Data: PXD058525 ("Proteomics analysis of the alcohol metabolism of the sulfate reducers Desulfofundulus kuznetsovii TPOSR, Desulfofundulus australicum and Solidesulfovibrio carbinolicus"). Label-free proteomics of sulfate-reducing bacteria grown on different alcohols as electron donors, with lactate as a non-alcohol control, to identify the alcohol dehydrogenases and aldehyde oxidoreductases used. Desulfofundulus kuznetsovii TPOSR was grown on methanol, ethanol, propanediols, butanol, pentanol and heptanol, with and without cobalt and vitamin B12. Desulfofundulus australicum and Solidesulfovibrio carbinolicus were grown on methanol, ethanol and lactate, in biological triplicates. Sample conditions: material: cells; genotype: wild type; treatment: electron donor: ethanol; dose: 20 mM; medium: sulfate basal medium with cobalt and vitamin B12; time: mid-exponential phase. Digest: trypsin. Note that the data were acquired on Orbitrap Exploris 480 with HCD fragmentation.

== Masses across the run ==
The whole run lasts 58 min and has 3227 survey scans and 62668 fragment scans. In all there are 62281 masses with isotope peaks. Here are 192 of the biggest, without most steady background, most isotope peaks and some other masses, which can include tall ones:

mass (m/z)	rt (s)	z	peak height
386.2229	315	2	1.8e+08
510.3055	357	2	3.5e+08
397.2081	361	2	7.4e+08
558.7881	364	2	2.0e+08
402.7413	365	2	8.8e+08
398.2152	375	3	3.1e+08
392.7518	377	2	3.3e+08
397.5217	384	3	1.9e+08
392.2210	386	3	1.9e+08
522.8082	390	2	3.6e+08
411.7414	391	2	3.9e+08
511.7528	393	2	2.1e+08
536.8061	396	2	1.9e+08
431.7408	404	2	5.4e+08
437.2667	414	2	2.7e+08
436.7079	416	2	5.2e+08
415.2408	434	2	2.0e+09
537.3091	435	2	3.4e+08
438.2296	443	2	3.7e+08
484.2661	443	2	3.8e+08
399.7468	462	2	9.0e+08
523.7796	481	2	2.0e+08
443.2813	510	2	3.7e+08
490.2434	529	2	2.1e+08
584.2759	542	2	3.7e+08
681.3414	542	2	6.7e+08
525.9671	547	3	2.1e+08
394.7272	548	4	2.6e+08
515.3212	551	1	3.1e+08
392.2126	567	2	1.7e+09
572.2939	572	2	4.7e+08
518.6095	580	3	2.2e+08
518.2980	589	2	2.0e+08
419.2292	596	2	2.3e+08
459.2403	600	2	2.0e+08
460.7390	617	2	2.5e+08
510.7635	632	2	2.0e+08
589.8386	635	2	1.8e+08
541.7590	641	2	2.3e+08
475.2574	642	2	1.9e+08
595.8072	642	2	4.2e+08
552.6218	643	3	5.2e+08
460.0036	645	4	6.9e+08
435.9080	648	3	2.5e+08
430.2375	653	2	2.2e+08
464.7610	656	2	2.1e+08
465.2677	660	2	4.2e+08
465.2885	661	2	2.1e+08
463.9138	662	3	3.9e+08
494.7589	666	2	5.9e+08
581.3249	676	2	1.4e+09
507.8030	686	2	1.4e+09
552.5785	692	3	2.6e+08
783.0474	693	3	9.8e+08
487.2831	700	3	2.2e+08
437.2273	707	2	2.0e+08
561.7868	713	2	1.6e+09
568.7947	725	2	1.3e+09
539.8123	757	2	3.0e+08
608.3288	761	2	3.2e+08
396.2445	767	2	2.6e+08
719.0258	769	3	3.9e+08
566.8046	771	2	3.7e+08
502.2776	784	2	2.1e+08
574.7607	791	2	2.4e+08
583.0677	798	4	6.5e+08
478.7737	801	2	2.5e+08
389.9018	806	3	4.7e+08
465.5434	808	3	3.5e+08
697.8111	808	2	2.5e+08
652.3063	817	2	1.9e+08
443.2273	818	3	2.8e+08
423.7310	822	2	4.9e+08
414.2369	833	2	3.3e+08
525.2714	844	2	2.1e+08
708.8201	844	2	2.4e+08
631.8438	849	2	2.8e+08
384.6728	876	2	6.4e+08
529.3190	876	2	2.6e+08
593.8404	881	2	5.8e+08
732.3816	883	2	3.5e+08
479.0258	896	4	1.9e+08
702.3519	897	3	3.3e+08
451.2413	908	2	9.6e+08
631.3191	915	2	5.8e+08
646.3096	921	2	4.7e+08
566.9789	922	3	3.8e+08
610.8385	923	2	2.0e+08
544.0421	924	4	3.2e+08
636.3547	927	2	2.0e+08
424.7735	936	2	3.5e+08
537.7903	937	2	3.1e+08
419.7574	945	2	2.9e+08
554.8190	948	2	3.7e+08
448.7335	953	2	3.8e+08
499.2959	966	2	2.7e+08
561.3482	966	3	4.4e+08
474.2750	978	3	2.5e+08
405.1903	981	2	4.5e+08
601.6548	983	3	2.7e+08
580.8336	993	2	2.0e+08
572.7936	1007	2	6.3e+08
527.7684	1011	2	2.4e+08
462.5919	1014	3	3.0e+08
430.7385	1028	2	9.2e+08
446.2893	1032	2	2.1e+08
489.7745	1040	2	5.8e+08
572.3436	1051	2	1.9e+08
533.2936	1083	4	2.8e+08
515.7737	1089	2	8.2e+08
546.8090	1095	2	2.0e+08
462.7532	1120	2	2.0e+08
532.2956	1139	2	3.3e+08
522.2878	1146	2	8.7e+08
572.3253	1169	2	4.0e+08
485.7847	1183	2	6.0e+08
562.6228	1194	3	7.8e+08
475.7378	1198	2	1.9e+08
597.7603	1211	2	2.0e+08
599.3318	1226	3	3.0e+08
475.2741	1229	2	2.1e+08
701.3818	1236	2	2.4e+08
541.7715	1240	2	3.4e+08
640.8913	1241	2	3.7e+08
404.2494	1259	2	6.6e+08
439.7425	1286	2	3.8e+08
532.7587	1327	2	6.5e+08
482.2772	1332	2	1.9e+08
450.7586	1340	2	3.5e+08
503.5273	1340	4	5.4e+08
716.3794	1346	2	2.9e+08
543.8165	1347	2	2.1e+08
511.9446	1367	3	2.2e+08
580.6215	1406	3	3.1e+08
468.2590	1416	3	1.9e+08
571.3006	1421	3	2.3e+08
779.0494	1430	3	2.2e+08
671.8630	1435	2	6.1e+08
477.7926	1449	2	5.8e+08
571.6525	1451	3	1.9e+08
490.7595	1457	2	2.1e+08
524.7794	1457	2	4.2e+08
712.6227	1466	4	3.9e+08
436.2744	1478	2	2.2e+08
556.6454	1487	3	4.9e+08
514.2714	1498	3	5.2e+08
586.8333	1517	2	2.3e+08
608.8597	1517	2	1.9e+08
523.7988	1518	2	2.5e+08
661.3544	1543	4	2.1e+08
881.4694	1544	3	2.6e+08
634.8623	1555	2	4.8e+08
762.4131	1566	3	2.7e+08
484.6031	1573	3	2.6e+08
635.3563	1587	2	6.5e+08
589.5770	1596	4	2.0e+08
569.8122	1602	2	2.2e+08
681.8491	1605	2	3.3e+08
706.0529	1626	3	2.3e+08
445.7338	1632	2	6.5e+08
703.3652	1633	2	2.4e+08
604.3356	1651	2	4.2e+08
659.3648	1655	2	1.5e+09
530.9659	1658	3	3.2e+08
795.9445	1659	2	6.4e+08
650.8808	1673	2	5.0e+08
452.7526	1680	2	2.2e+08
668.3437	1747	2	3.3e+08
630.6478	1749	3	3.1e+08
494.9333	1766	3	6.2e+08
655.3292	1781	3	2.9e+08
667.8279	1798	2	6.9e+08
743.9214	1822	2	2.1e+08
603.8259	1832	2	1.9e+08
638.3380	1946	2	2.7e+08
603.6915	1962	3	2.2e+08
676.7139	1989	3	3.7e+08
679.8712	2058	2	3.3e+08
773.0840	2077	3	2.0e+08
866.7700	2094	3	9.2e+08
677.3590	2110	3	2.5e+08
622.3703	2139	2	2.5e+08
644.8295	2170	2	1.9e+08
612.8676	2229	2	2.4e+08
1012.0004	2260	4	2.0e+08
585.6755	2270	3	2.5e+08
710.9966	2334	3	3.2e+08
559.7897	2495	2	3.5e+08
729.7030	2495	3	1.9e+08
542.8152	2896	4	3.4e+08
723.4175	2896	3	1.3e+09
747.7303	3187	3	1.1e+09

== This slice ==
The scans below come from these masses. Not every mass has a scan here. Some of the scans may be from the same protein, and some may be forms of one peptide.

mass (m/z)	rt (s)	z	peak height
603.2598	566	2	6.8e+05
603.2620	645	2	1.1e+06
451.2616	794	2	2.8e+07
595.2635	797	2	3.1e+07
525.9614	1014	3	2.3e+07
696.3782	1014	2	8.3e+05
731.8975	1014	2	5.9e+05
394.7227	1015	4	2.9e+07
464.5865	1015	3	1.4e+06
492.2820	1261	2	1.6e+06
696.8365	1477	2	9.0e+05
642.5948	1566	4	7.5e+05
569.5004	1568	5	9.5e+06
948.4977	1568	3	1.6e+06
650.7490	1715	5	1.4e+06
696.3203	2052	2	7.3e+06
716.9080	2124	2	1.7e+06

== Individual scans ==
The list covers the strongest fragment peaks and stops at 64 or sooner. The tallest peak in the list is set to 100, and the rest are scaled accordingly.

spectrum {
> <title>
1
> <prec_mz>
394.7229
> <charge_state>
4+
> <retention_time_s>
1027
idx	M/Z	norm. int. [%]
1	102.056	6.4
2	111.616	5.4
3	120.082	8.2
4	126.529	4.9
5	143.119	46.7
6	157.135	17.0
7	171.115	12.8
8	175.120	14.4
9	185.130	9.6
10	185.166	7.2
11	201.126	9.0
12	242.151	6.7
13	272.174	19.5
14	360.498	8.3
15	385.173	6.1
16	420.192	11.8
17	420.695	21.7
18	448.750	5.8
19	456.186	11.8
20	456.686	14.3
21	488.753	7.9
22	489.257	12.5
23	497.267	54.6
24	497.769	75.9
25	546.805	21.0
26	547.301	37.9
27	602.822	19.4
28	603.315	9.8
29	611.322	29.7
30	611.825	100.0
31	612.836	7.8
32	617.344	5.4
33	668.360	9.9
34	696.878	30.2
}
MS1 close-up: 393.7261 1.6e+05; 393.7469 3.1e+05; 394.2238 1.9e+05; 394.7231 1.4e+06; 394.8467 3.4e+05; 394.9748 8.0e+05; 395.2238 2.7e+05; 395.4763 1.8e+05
Assigned peaks:
- 102.056: imm(E)
- 157.135: a2
- 175.120: y1
- 185.130: b2
- 242.151: b3
- 488.753: y8-NH3++
- 497.267: y8++
- 546.805: y9++
- 611.322: y5
Shortlist:
  LAGIEVPERGEHIR	90%

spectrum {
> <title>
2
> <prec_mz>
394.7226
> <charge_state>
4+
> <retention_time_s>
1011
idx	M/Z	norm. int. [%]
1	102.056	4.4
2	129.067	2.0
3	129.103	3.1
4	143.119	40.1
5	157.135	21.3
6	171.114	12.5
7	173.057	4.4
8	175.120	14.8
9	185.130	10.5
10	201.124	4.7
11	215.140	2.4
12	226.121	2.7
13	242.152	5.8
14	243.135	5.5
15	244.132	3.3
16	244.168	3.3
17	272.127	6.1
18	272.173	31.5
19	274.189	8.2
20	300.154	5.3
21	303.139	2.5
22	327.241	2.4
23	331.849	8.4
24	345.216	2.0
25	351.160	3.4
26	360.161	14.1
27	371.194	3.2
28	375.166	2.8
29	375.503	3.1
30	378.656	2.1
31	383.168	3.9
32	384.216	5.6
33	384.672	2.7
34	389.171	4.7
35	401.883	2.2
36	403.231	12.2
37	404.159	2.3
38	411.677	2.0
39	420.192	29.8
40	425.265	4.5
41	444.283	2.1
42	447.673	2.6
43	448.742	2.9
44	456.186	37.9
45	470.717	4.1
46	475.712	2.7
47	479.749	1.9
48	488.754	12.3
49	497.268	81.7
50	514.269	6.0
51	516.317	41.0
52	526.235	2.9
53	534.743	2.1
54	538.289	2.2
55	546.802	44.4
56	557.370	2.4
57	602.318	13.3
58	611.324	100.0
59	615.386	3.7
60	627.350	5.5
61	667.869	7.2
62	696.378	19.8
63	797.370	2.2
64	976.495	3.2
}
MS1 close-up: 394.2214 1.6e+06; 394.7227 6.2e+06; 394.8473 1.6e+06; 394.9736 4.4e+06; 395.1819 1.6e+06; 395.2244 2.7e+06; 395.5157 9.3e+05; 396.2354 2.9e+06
Same precursor as scan 1 and at about the same time. The peaks in common include scan 1's b2, b3, y1, y5, y8++ and y9++.
Assigned peaks:
- 102.056: imm(E)
- 129.067: int AG
- 143.119: int GI-CO
- 157.135: a2
- 171.114: int GI
- 175.120: y1
- 185.130: b2
- 215.140: int IE-CO
- 242.152: b3
- 243.135: int IE
- 331.849: y8+++
- 371.194: int AGIE
- 384.216: y6++
- 425.265: y3
- 448.742: y7++
- 488.754: y8-NH3++
- 497.268: y8++
- 538.289: y9-NH3++
- 546.802: y9++
- 602.318: y10-H2O++
- 611.324: y5
- 667.869: y11++
- 696.378: y12++
- 976.495: y8-NH3
Shortlist:
  LAGIEVPERGEHIR	99%
Further peaks fit a co-eluting peptide: DGVLEVR [z=2] - b2 173.057, b3 272.127, y2 274.189, y3 403.231, y4 516.317, y5 615.386

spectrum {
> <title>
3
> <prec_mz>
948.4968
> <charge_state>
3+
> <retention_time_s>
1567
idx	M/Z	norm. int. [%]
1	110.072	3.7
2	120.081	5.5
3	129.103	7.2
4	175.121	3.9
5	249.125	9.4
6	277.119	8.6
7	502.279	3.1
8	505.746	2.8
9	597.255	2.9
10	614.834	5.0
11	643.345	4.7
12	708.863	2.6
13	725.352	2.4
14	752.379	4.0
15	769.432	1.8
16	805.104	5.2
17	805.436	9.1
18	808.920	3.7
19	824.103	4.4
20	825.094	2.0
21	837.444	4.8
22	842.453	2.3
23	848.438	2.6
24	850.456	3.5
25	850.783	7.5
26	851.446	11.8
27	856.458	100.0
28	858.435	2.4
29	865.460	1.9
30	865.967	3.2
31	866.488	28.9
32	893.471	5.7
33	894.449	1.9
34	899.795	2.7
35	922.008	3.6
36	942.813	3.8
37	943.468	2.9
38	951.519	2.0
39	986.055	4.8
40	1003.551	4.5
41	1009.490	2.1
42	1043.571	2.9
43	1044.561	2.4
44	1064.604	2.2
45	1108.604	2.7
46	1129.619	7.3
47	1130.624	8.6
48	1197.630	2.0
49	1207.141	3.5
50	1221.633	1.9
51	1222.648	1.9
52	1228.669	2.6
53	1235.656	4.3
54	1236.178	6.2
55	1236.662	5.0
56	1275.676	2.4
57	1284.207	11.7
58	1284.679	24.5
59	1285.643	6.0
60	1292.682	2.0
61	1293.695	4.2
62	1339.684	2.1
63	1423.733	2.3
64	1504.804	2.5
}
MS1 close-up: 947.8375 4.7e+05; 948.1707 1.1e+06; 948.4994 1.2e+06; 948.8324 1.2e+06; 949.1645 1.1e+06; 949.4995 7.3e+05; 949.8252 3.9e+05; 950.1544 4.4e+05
Assigned peaks:
- 110.072: imm(H)
- 120.081: imm(F)
- 175.121: y1
- 249.125: a2
- 277.119: b2
- 502.279: y9++
- 597.255: int PGPTED
- 614.834: y11++
- 643.345: y12++
- 708.863: y13++
- 752.379: y14++
- 769.432: y7
- 808.920: y15++
- 824.103: y23+++
- 856.458: y16-H2O++
- 865.460: y16++
- 865.967: y16++ iso1
- 866.488: y8
- 922.008: y17++
- 942.813: prec-NH3+++
- 986.055: y18++
- 1003.551: y9
- 1043.571: y19++
- 1207.141: y22++
- 1228.669: y11
- 1235.656: y23++
- 1275.676: y24-NH3++
- 1339.684: y25-H2O++
Shortlist:
  FEPGPTEDKLILSMGPQHPSTHGVLR	99%

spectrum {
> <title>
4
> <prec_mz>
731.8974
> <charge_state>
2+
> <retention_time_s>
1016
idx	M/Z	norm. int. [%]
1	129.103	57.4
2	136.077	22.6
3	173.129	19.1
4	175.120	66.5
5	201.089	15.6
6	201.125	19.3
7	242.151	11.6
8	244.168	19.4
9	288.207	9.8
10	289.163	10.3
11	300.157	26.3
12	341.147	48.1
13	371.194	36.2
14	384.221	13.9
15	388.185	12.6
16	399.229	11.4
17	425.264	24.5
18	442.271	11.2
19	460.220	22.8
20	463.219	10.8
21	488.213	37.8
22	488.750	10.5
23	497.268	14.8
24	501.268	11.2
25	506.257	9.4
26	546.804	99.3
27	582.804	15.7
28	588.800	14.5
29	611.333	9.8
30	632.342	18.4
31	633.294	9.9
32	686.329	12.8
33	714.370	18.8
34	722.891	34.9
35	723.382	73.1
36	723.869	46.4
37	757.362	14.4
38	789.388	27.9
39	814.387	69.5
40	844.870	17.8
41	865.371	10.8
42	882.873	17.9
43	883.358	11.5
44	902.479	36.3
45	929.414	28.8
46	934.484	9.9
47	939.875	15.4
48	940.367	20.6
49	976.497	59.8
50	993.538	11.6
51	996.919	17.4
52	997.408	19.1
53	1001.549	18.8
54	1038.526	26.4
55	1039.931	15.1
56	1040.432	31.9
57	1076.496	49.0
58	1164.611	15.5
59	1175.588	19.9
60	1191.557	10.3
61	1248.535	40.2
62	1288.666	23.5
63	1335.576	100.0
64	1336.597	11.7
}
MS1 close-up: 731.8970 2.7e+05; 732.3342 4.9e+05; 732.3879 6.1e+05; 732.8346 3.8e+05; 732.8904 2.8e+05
Relative to scan 2, the neutral mass is about 113.08 Da lighter. Shared peaks include scan 2's y1, y3, y5, y6++, y8++ and y9++.
Assigned peaks:
- 175.120: y1
- 242.151: b3
- 288.207: y2
- 300.157: int GIE
- 371.194: b4
- 384.221: y6++
- 399.229: int GIEV
- 425.264: y3
- 488.750: y8-NH3++
- 497.268: y8++
- 546.804: y9++
- 611.333: y5
- 722.891: prec-H2O++
- 723.382: prec-NH3++
- 976.497: y8-NH3
- 993.538: y8
- 1038.526: b10
- 1175.588: b11
- 1288.666: b12
Shortlist:
  AGIEVPERGEHIR	99%

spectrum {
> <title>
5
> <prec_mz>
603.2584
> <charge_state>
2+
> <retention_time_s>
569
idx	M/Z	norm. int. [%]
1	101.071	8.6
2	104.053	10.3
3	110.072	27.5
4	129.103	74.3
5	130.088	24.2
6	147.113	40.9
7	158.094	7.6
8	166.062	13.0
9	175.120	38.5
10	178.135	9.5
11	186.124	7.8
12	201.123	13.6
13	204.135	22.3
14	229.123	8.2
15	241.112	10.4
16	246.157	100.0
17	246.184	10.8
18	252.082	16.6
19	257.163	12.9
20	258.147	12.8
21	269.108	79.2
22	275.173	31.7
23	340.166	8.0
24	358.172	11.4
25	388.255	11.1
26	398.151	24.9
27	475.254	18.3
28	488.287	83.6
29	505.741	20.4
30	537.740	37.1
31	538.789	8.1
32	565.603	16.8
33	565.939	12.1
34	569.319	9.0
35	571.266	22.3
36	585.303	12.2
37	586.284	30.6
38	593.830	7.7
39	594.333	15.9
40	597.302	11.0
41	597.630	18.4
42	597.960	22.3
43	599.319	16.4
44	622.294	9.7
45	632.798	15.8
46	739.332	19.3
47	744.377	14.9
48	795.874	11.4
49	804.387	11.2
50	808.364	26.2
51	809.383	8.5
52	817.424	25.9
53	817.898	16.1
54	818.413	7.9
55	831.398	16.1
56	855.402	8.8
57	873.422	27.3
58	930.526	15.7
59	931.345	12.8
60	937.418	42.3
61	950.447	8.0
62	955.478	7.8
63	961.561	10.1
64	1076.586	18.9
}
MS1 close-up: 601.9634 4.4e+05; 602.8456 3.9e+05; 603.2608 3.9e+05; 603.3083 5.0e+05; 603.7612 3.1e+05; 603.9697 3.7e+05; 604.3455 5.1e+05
Assigned peaks:
- 101.071: imm(Q)
- 104.053: imm(M)
- 110.072: imm(H)
- 129.103: y1-H2O
- 130.088: y1-NH3
- 147.113: y1
- 229.123: y4-H2O++
- 241.112: a2
- 257.163: y2-H2O
- 258.147: y2-NH3
- 269.108: b2
- 275.173: y2
- 398.151: b3
- 475.254: y4
- 505.741: y8-CH4SO++
- 537.740: y8++
- 571.266: prec-CH4SO++
- 622.294: y5
- 808.364: y6
- 931.345: b7
- 937.418: y7
Shortlist:
  MHEWM(ox)AEQK	90%

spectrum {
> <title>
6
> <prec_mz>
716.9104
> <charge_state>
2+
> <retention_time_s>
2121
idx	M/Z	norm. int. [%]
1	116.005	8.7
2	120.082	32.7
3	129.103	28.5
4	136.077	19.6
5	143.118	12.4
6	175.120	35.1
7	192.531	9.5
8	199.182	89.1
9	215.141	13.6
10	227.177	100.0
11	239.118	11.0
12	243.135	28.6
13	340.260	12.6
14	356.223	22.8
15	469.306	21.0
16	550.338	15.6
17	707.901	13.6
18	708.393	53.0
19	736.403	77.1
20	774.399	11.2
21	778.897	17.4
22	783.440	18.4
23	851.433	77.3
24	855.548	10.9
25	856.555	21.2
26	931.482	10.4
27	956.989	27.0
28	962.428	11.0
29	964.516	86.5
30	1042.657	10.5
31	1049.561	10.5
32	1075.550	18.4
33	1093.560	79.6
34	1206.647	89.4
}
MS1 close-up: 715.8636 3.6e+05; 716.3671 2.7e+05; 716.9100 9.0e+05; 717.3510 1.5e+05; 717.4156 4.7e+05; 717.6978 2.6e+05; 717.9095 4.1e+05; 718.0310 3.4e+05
Assigned peaks:
- 136.077: imm(Y)
- 175.120: y1
- 199.182: a2
- 215.141: int LE-CO
- 227.177: b2
- 243.135: int LE
- 340.260: b3
- 356.223: int LLE
- 469.306: b4
- 550.338: y4
- 707.901: prec-H2O++
- 708.393: prec-NH3++
- 736.403: y6
- 851.433: y7
- 964.516: y8
- 1075.550: y9-H2O
- 1093.560: y9
- 1206.647: y10
Shortlist:
  ILLELDGEYIVR	99%

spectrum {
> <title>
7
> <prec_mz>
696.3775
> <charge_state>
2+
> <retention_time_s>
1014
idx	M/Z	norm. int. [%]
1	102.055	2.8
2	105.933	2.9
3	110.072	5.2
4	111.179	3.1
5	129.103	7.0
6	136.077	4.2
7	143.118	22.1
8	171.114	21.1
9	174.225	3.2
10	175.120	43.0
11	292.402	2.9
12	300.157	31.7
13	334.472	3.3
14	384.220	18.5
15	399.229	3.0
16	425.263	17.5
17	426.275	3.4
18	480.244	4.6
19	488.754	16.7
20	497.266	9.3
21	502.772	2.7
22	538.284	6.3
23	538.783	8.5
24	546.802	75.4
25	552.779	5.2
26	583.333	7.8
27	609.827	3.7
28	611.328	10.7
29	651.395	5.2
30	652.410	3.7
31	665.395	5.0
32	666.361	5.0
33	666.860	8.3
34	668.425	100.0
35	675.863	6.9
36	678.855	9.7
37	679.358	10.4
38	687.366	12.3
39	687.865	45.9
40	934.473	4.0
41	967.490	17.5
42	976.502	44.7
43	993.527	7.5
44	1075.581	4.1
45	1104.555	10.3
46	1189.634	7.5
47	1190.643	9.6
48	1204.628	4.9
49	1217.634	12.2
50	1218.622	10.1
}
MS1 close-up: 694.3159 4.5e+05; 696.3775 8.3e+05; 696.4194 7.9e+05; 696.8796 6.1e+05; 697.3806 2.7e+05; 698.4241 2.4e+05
Compared with scan 4, the neutral mass is about 71.04 Da lighter. The two peak together, so the shorter may have broken off the longer in the ion source. Recurring here: that scan's y1, y3, y5, y6++, y8, y8++ and y9++. Moved by the same mass: that scan's b3 to 171.114 (b2 here), b4 to 300.157 (b3 here), b10 to 967.490 (b9 here), b11 to 1104.555 (b10 here), b12 to 1217.634 (b11 here).
Assigned peaks:
- 102.055: imm(E)
- 110.072: imm(H)
- 143.118: a2
- 171.114: b2
- 175.120: y1
- 300.157: b3
- 384.220: y6++
- 399.229: b4
- 425.263: y3
- 488.754: y8-NH3++
- 497.266: y8++
- 538.284: y9-NH3++
- 538.783: y9-NH3++ iso1
- 546.802: y9++
- 552.779: b10++
- 611.328: y5
- 687.366: prec-H2O++
- 687.865: prec-NH3++
- 967.490: b9
- 976.502: y8-NH3
- 993.527: y8
- 1104.555: b10
- 1189.634: a11
- 1190.643: a11 iso1
- 1217.634: b11
Shortlist:
  GIEVPERGEHIR	99%

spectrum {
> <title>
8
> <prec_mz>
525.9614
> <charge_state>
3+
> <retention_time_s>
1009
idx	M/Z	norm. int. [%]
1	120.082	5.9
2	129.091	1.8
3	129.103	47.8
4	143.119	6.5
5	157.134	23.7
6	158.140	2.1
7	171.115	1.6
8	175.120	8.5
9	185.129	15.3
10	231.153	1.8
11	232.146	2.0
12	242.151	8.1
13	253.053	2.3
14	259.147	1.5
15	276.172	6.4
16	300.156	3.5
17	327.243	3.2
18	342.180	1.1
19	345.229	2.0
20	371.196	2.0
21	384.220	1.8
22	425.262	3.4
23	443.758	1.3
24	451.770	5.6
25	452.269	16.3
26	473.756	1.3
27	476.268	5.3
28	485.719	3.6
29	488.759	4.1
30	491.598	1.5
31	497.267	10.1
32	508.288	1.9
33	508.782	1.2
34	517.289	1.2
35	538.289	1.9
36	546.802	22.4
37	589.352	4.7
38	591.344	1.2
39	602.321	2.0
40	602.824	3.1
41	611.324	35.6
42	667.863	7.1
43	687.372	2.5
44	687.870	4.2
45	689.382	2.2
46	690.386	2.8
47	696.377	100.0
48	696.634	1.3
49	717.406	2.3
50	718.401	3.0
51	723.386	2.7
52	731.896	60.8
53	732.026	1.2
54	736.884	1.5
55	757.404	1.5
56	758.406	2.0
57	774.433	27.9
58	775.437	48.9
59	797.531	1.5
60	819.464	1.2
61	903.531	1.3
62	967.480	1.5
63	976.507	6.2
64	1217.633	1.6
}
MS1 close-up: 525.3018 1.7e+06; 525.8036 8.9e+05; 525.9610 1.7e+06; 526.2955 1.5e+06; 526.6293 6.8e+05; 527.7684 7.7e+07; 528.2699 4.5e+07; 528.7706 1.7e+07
Same neutral mass as scan 1, at another charge and at about the same time. The peaks in common include scan 1's b2, b3, y1, y5, y8++ and y9++.
Assigned peaks:
- 143.119: int GI-CO
- 157.134: a2
- 158.140: a2 iso1
- 171.115: int GI
- 175.120: y1
- 185.129: b2
- 242.151: b3
- 300.156: int GIE
- 371.196: int AGIE
- 384.220: y6++
- 425.262: y3
- 488.759: y8-NH3++
- 497.267: y8++
- 538.289: y9-NH3++
- 546.802: y9++
- 602.321: y10-H2O++
- 611.324: y5
- 667.863: y11++
- 687.372: y12-H2O++
- 687.870: y12-NH3++
- 696.377: y12++
- 723.386: y13-NH3++
- 731.896: y13++
- 976.507: y8-NH3
Shortlist:
  LAGIEVPERGEHIR	99%

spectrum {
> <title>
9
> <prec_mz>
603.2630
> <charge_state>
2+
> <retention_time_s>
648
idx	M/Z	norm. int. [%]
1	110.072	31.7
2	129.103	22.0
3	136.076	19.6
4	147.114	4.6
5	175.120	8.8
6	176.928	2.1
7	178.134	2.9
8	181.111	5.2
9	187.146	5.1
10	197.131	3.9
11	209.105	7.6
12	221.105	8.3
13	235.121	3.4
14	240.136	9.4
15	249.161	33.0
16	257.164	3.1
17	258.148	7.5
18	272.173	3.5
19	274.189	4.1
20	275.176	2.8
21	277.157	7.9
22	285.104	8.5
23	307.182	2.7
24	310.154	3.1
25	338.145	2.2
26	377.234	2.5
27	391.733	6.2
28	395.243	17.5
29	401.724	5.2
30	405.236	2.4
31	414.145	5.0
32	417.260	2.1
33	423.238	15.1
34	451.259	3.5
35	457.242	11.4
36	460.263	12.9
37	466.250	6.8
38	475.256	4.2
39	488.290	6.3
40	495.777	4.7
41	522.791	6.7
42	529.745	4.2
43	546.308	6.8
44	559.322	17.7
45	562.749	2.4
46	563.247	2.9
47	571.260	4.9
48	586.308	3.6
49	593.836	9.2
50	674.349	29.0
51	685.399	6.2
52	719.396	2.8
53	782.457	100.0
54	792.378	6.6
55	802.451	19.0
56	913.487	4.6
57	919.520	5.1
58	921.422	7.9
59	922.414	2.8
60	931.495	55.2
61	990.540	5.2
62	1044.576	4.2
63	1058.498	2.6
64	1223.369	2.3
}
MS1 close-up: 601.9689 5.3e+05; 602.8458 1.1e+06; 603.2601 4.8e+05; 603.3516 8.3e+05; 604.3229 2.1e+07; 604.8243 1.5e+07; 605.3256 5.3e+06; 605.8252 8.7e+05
Same precursor as scan 5. A modification may sit on another residue here, which would move the fragments between the two sites. Recurring here: scan 5's y1, y2 and y4.
Assigned peaks:
- 110.072: imm(H)
- 129.103: y1-H2O
- 147.114: y1
- 221.105: b2-CH4SO
- 257.164: y2-H2O
- 258.148: y2-NH3
- 275.176: y2
- 285.104: b2
- 414.145: b3
- 457.242: y4-H2O
- 475.256: y4
- 529.745: y8++
- 571.260: prec-CH4SO++
- 792.378: y6
- 921.422: y7
Shortlist:
  M(ox)HEWMAEQK	90%

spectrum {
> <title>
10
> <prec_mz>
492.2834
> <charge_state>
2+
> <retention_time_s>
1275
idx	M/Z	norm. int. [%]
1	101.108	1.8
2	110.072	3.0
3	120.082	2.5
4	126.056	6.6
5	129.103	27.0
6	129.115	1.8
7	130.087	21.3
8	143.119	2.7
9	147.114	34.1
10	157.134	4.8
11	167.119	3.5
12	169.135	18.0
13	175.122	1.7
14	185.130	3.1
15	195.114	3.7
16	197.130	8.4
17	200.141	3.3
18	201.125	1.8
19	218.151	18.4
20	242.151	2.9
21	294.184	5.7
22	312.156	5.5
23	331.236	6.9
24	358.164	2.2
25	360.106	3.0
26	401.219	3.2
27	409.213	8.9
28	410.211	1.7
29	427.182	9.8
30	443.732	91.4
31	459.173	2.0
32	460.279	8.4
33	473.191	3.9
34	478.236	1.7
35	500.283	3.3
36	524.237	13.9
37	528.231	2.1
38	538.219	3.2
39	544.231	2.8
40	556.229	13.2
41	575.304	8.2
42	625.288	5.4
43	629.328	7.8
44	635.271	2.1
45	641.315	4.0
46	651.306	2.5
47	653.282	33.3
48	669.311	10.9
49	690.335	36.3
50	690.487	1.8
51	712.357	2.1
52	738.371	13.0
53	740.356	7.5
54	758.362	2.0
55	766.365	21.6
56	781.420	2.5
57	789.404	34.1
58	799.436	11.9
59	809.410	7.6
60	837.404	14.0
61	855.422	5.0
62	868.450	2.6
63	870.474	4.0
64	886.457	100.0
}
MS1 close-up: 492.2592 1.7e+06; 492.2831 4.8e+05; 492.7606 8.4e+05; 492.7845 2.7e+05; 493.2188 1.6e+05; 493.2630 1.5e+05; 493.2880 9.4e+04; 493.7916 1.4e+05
Compared with scan 2, this peptide measures about 592.31 Da lighter. Recurring here: scan 2's b2, b3 and y1.
Assigned peaks:
- 129.115: imm(R)
- 157.134: a2
- 167.119: b2-H2O
- 175.122: y1
- 185.130: b2
- 242.151: b3
- 401.219: y3
- 500.283: y4
- 629.328: y5
- 781.420: y7-H2O
- 799.436: y7
- 870.474: y8
Shortlist:
  LAGIEVPER	90%

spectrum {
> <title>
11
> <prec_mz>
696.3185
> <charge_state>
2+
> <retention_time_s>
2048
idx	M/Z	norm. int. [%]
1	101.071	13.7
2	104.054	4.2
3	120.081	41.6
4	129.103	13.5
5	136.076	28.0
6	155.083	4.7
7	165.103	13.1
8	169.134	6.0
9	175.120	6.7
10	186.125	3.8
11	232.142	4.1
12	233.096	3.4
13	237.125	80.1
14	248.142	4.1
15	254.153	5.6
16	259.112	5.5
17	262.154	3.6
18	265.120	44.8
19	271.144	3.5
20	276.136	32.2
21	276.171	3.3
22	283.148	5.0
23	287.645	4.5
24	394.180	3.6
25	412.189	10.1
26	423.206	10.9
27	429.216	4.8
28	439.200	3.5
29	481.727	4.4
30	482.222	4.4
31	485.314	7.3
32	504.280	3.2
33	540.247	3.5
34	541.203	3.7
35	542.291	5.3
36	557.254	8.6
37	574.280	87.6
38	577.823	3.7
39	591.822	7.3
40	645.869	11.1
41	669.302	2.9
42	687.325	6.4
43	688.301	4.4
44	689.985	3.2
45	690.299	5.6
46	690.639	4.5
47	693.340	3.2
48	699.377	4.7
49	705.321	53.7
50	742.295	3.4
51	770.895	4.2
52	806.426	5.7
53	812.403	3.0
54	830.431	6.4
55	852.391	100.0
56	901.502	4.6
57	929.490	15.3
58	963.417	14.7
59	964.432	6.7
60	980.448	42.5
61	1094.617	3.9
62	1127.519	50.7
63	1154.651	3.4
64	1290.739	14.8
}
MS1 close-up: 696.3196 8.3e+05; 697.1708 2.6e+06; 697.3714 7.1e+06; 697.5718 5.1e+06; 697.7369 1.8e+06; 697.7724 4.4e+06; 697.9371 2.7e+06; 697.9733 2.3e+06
Assigned peaks:
- 101.071: imm(Q)
- 104.054: imm(M)
- 120.081: imm(F)
- 136.076: imm(Y)
- 175.120: y1
- 232.142: y2
- 237.125: a2
- 248.142: int FQ-CO
- 265.120: b2
- 276.136: int FQ
- 287.645: y5++
- 394.180: b3-H2O
- 412.189: b3
- 423.206: int FQF
- 439.200: int YFQ
- 540.247: b4
- 557.254: y5-NH3
- 574.280: y5
- 669.302: b5-H2O
- 688.301: y6-NH3
- 705.321: y6
- 852.391: y7
- 963.417: y8-NH3
- 980.448: y8
- 1127.519: y9
Shortlist:
  TYFQFMPNMGR	99%
Further peaks fit a co-eluting peptide: KLRADDMVPGVYYDAQGVNVPVMVEHLPLQK [z=5] - y4 485.314, b8 929.490, y9 1094.617, y11 1290.739

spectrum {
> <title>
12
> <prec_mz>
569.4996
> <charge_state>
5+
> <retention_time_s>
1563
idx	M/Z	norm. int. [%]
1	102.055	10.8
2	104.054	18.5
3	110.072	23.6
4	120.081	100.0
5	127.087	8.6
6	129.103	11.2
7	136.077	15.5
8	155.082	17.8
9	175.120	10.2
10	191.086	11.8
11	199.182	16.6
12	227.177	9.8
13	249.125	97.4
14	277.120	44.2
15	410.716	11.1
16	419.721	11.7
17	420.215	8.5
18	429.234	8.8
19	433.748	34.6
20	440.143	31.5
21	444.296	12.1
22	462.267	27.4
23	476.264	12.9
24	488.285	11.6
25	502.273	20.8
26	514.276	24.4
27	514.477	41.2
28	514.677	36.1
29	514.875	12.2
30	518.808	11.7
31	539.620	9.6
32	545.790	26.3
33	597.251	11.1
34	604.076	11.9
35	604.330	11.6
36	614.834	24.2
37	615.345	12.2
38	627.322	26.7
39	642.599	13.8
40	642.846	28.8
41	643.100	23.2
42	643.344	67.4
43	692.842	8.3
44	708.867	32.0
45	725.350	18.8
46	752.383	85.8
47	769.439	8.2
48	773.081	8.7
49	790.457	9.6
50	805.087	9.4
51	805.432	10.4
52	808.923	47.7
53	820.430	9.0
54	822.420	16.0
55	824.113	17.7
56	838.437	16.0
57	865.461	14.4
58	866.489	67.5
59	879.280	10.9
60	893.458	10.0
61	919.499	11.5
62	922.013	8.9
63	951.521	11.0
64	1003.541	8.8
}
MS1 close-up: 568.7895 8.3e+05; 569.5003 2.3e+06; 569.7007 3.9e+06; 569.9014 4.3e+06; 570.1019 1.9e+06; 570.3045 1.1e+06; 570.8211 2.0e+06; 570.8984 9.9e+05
The same neutral mass as scan 3, at another charge and at about the same time. Shared peaks include scan 3's y11++, y12++, y13++, y14++, y15++, y16++, y17++ and y23+++.
Assigned peaks:
- 102.055: imm(E)
- 104.054: imm(M)
- 110.072: imm(H)
- 120.081: imm(F)
- 127.087: int PG-CO
- 155.082: int PG
- 175.120: y1
- 199.182: int LI-CO
- 227.177: int LI
- 249.125: a2
- 277.120: b2
- 429.234: y12+++
- 433.748: y8++
- 444.296: y4
- 502.273: y9++
- 514.276: y24^5
- 514.477: y24^5 iso1
- 514.677: y24^5 iso2
- 514.875: y24^5 iso3
- 539.620: y15+++
- 597.251: int PGPTED
- 614.834: y11++
- 643.344: y12++
- 708.867: y13++
- 752.383: y14++
- 769.439: y7
- 808.923: y15++
- 824.113: y23+++
- 865.461: y16++
- 866.489: y8
- 922.013: y17++
- 1003.541: y9
Shortlist:
  FEPGPTEDKLILSMGPQHPSTHGVLR	99%

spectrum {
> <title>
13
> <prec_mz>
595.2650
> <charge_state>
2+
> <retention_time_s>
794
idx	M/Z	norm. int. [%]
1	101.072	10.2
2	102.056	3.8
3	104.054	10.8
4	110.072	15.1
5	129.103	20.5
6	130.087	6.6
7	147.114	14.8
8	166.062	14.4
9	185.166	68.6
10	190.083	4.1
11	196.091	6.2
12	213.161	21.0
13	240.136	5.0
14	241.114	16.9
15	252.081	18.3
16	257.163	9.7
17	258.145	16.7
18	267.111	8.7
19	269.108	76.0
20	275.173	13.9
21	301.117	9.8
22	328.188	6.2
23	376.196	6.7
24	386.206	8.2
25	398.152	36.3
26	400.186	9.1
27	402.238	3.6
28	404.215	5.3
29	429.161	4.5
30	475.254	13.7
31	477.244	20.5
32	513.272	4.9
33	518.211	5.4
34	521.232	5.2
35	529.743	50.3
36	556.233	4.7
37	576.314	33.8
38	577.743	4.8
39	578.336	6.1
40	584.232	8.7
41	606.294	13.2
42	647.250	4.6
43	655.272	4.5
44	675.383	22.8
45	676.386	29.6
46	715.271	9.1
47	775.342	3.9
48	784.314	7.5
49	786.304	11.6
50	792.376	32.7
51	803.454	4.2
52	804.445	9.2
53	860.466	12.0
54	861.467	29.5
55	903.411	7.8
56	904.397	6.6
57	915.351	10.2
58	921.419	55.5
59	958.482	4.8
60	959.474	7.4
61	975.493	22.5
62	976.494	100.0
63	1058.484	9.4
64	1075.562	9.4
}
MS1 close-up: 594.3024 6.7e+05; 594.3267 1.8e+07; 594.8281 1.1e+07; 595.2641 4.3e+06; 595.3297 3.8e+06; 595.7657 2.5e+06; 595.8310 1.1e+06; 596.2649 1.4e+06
Compared with scan 5, the neutral mass is about 15.99 Da lighter. Shared peaks include scan 5's b2, b3, y1, y2 and y4. Shifted by that mass, divided by the ion's charge: that scan's b7 to 915.351, y5 to 606.294, y6 to 792.376, y7 to 921.419, y8++ to 529.743.
Assigned peaks:
- 101.072: imm(Q)
- 102.056: imm(E)
- 104.054: imm(M)
- 110.072: imm(H)
- 129.103: y1-H2O
- 130.087: y1-NH3
- 147.114: y1
- 241.114: a2
- 257.163: y2-H2O
- 258.145: y2-NH3
- 267.111: int HE
- 269.108: b2
- 275.173: y2
- 386.206: y3-H2O
- 398.152: b3
- 404.215: y3
- 475.254: y4
- 518.211: int EWMA
- 521.232: y8-NH3++
- 529.743: y8++
- 556.233: a4
- 584.232: b4
- 606.294: y5
- 715.271: b5
- 775.342: y6-NH3
- 786.304: b6
- 792.376: y6
- 903.411: y7-H2O
- 904.397: y7-NH3
- 915.351: b7
- 921.419: y7
- 1058.484: y8
Shortlist:
  MHEWMAEQK	99%
Further peaks fit a co-eluting peptide: LVDGQVVTSGGR [z=2] - b2 213.161, b3 328.188, y4 376.196, y5 477.244, b5 513.272, y6 576.314, y7 675.383, y9 860.466, y10 975.493

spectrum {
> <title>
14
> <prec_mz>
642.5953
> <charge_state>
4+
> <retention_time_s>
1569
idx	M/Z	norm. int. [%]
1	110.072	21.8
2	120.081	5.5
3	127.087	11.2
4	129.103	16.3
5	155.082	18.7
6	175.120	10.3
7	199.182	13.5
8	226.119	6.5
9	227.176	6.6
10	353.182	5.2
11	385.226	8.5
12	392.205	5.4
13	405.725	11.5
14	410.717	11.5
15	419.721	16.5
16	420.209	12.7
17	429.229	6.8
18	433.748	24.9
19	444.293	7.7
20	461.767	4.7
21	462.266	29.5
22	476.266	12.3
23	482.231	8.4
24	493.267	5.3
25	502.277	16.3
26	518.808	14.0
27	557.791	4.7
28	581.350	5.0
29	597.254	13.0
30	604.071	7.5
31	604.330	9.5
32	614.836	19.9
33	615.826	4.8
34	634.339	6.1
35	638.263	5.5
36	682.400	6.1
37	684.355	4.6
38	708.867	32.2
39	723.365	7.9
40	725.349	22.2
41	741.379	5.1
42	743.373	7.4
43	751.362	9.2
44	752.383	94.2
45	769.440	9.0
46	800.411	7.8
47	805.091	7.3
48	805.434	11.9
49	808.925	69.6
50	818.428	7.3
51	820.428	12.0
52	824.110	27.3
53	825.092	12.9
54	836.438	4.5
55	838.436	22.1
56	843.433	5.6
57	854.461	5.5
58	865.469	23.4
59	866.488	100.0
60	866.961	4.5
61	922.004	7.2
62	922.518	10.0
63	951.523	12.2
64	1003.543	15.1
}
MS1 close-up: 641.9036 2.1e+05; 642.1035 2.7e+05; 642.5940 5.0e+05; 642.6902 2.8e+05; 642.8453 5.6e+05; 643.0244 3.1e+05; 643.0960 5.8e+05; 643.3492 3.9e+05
Against scan 12, the neutral mass is about 276.11 Da lighter. The peaks in common include scan 12's y11++, y12+++, y13++, y14++, y15++, y16++, y17++ and y23+++.
Assigned peaks:
- 110.072: imm(H)
- 127.087: a2
- 155.082: b2
- 175.120: y1
- 199.182: int LI-CO
- 226.119: int PQ
- 227.176: int LI
- 353.182: b4
- 385.226: y7++
- 410.717: b8-H2O++
- 419.721: b8++
- 429.229: y12+++
- 433.748: y8++
- 444.293: y4
- 476.266: b9++
- 482.231: b5
- 493.267: y9-H2O++
- 502.277: y9++
- 557.791: y10-NH3++
- 581.350: y5
- 597.254: b6
- 604.071: y22++++
- 614.836: y11++
- 634.339: y12-H2O++
- 682.400: y6
- 684.355: int PTEDKL
- 708.867: y13++
- 725.349: b7
- 743.373: y14-H2O++
- 752.383: y14++
- 769.440: y7
- 800.411: y15-NH3++
- 805.091: y22+++
- 808.925: y15++
- 820.428: b8-H2O
- 824.110: y23+++
- 838.436: b8
- 865.469: y16++
- 866.488: y8
- 922.004: y17++
- 951.523: b9
- 1003.543: y9
Shortlist:
  PGPTEDKLILSMGPQHPSTHGVLR	99%

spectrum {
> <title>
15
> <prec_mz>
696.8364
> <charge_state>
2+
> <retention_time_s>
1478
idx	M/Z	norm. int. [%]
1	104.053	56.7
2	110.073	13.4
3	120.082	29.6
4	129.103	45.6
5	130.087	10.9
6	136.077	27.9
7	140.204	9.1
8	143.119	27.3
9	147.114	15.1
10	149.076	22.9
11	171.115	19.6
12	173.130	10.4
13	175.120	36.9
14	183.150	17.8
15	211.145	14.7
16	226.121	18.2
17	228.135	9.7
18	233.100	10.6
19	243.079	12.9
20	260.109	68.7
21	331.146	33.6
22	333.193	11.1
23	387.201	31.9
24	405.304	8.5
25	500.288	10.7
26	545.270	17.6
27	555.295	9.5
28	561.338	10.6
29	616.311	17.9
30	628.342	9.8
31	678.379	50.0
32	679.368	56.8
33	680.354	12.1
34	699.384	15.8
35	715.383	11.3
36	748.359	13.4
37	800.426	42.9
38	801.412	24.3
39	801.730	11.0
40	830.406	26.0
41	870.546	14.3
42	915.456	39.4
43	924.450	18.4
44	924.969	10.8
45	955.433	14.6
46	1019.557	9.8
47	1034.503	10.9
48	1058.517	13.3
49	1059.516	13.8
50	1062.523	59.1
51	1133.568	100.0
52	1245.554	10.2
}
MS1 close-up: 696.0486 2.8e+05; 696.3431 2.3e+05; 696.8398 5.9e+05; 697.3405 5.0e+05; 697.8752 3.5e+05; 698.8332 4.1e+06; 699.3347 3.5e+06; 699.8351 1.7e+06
Assigned peaks:
- 104.053: imm(M)
- 120.082: imm(F)
- 183.150: int LP-CO
- 211.145: int LP
- 243.079: b2-NH3
- 260.109: b2
- 331.146: b3
- 387.201: y3
- 500.288: y4
- 628.342: y5
- 699.384: y6
- 800.426: y7
- 915.456: y8
- 1062.523: y9
- 1133.568: y10
Shortlist:
  MQAFDTAQLPRD	99%

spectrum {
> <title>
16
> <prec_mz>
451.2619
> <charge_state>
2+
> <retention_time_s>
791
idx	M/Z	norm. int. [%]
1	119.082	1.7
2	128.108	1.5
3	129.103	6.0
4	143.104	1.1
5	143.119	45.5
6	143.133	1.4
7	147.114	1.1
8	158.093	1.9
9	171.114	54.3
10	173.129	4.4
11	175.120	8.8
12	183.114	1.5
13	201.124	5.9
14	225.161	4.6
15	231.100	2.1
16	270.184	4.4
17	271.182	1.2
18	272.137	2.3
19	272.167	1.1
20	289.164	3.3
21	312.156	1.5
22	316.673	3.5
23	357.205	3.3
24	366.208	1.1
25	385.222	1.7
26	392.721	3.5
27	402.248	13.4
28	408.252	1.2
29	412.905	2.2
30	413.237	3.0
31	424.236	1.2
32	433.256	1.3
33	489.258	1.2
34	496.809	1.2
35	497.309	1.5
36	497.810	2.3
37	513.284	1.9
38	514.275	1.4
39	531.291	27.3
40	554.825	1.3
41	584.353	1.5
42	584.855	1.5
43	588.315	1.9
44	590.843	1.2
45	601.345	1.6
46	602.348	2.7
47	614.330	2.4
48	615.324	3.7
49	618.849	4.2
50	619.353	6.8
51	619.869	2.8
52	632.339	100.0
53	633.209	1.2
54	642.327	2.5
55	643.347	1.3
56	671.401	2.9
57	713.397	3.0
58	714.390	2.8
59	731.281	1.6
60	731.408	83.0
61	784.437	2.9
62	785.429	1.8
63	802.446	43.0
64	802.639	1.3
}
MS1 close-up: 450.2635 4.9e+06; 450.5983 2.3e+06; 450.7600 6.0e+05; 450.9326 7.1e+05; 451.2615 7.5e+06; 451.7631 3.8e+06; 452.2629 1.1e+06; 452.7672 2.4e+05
Assigned peaks:
- 143.119: a2
- 158.093: y1-NH3
- 171.114: b2
- 173.129: int VT-CO
- 175.120: y1
- 183.114: int VT-H2O
- 201.124: int VT
- 231.100: int TE
- 270.184: b3
- 272.137: y2-NH3
- 289.164: y2
- 316.673: y5++
- 357.205: y6-H2O++
- 366.208: y6++
- 385.222: y3-NH3
- 392.721: y7-H2O++
- 402.248: y3
- 513.284: y4-H2O
- 531.291: y4
- 614.330: y5-H2O
- 632.339: y5
- 713.397: y6-H2O
- 731.408: y6
- 784.437: y7-H2O
- 802.446: y7
Shortlist:
  VAVTELNR	99%

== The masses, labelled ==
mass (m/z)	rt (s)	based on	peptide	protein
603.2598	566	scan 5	MHEWM(ox)AEQK	nuoD
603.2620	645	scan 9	M(ox)HEWMAEQK	nuoD
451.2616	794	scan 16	VAVTELNR	nuoD
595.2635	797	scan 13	MHEWMAEQK	nuoD
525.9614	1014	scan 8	LAGIEVPERGEHIR	nuoD
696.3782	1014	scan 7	GIEVPERGEHIR	nuoD
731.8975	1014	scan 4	AGIEVPERGEHIR	nuoD
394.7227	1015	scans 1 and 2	LAGIEVPERGEHIR	nuoD
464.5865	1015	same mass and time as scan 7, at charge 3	GIEVPERGEHIR	nuoD
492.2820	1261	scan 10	LAGIEVPER	nuoD
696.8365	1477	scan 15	MQAFDTAQLPRD	nuoD
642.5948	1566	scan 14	PGPTEDKLILSMGPQHPSTHGVLR	nuoD
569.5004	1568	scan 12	FEPGPTEDKLILSMGPQHPSTHGVLR	nuoD
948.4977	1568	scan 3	FEPGPTEDKLILSMGPQHPSTHGVLR	nuoD
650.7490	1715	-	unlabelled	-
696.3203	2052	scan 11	TYFQFMPNMGR	nuoD
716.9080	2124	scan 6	ILLELDGEYIVR	nuoD

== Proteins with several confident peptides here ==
- Scans 1, 2, 3, 4, 5, 6, 7, 8, 9, 10, 11, 12, 13, 14, 15 and 16: 11 peptides of NADH-quinone oxidoreductase subunit D (nuoD, A0A4P6HLG8, Solidesulfovibrio carbinolicus). These scans cover residues 1-12, 18-55, 66-85 and 105-126 of its 385 residues.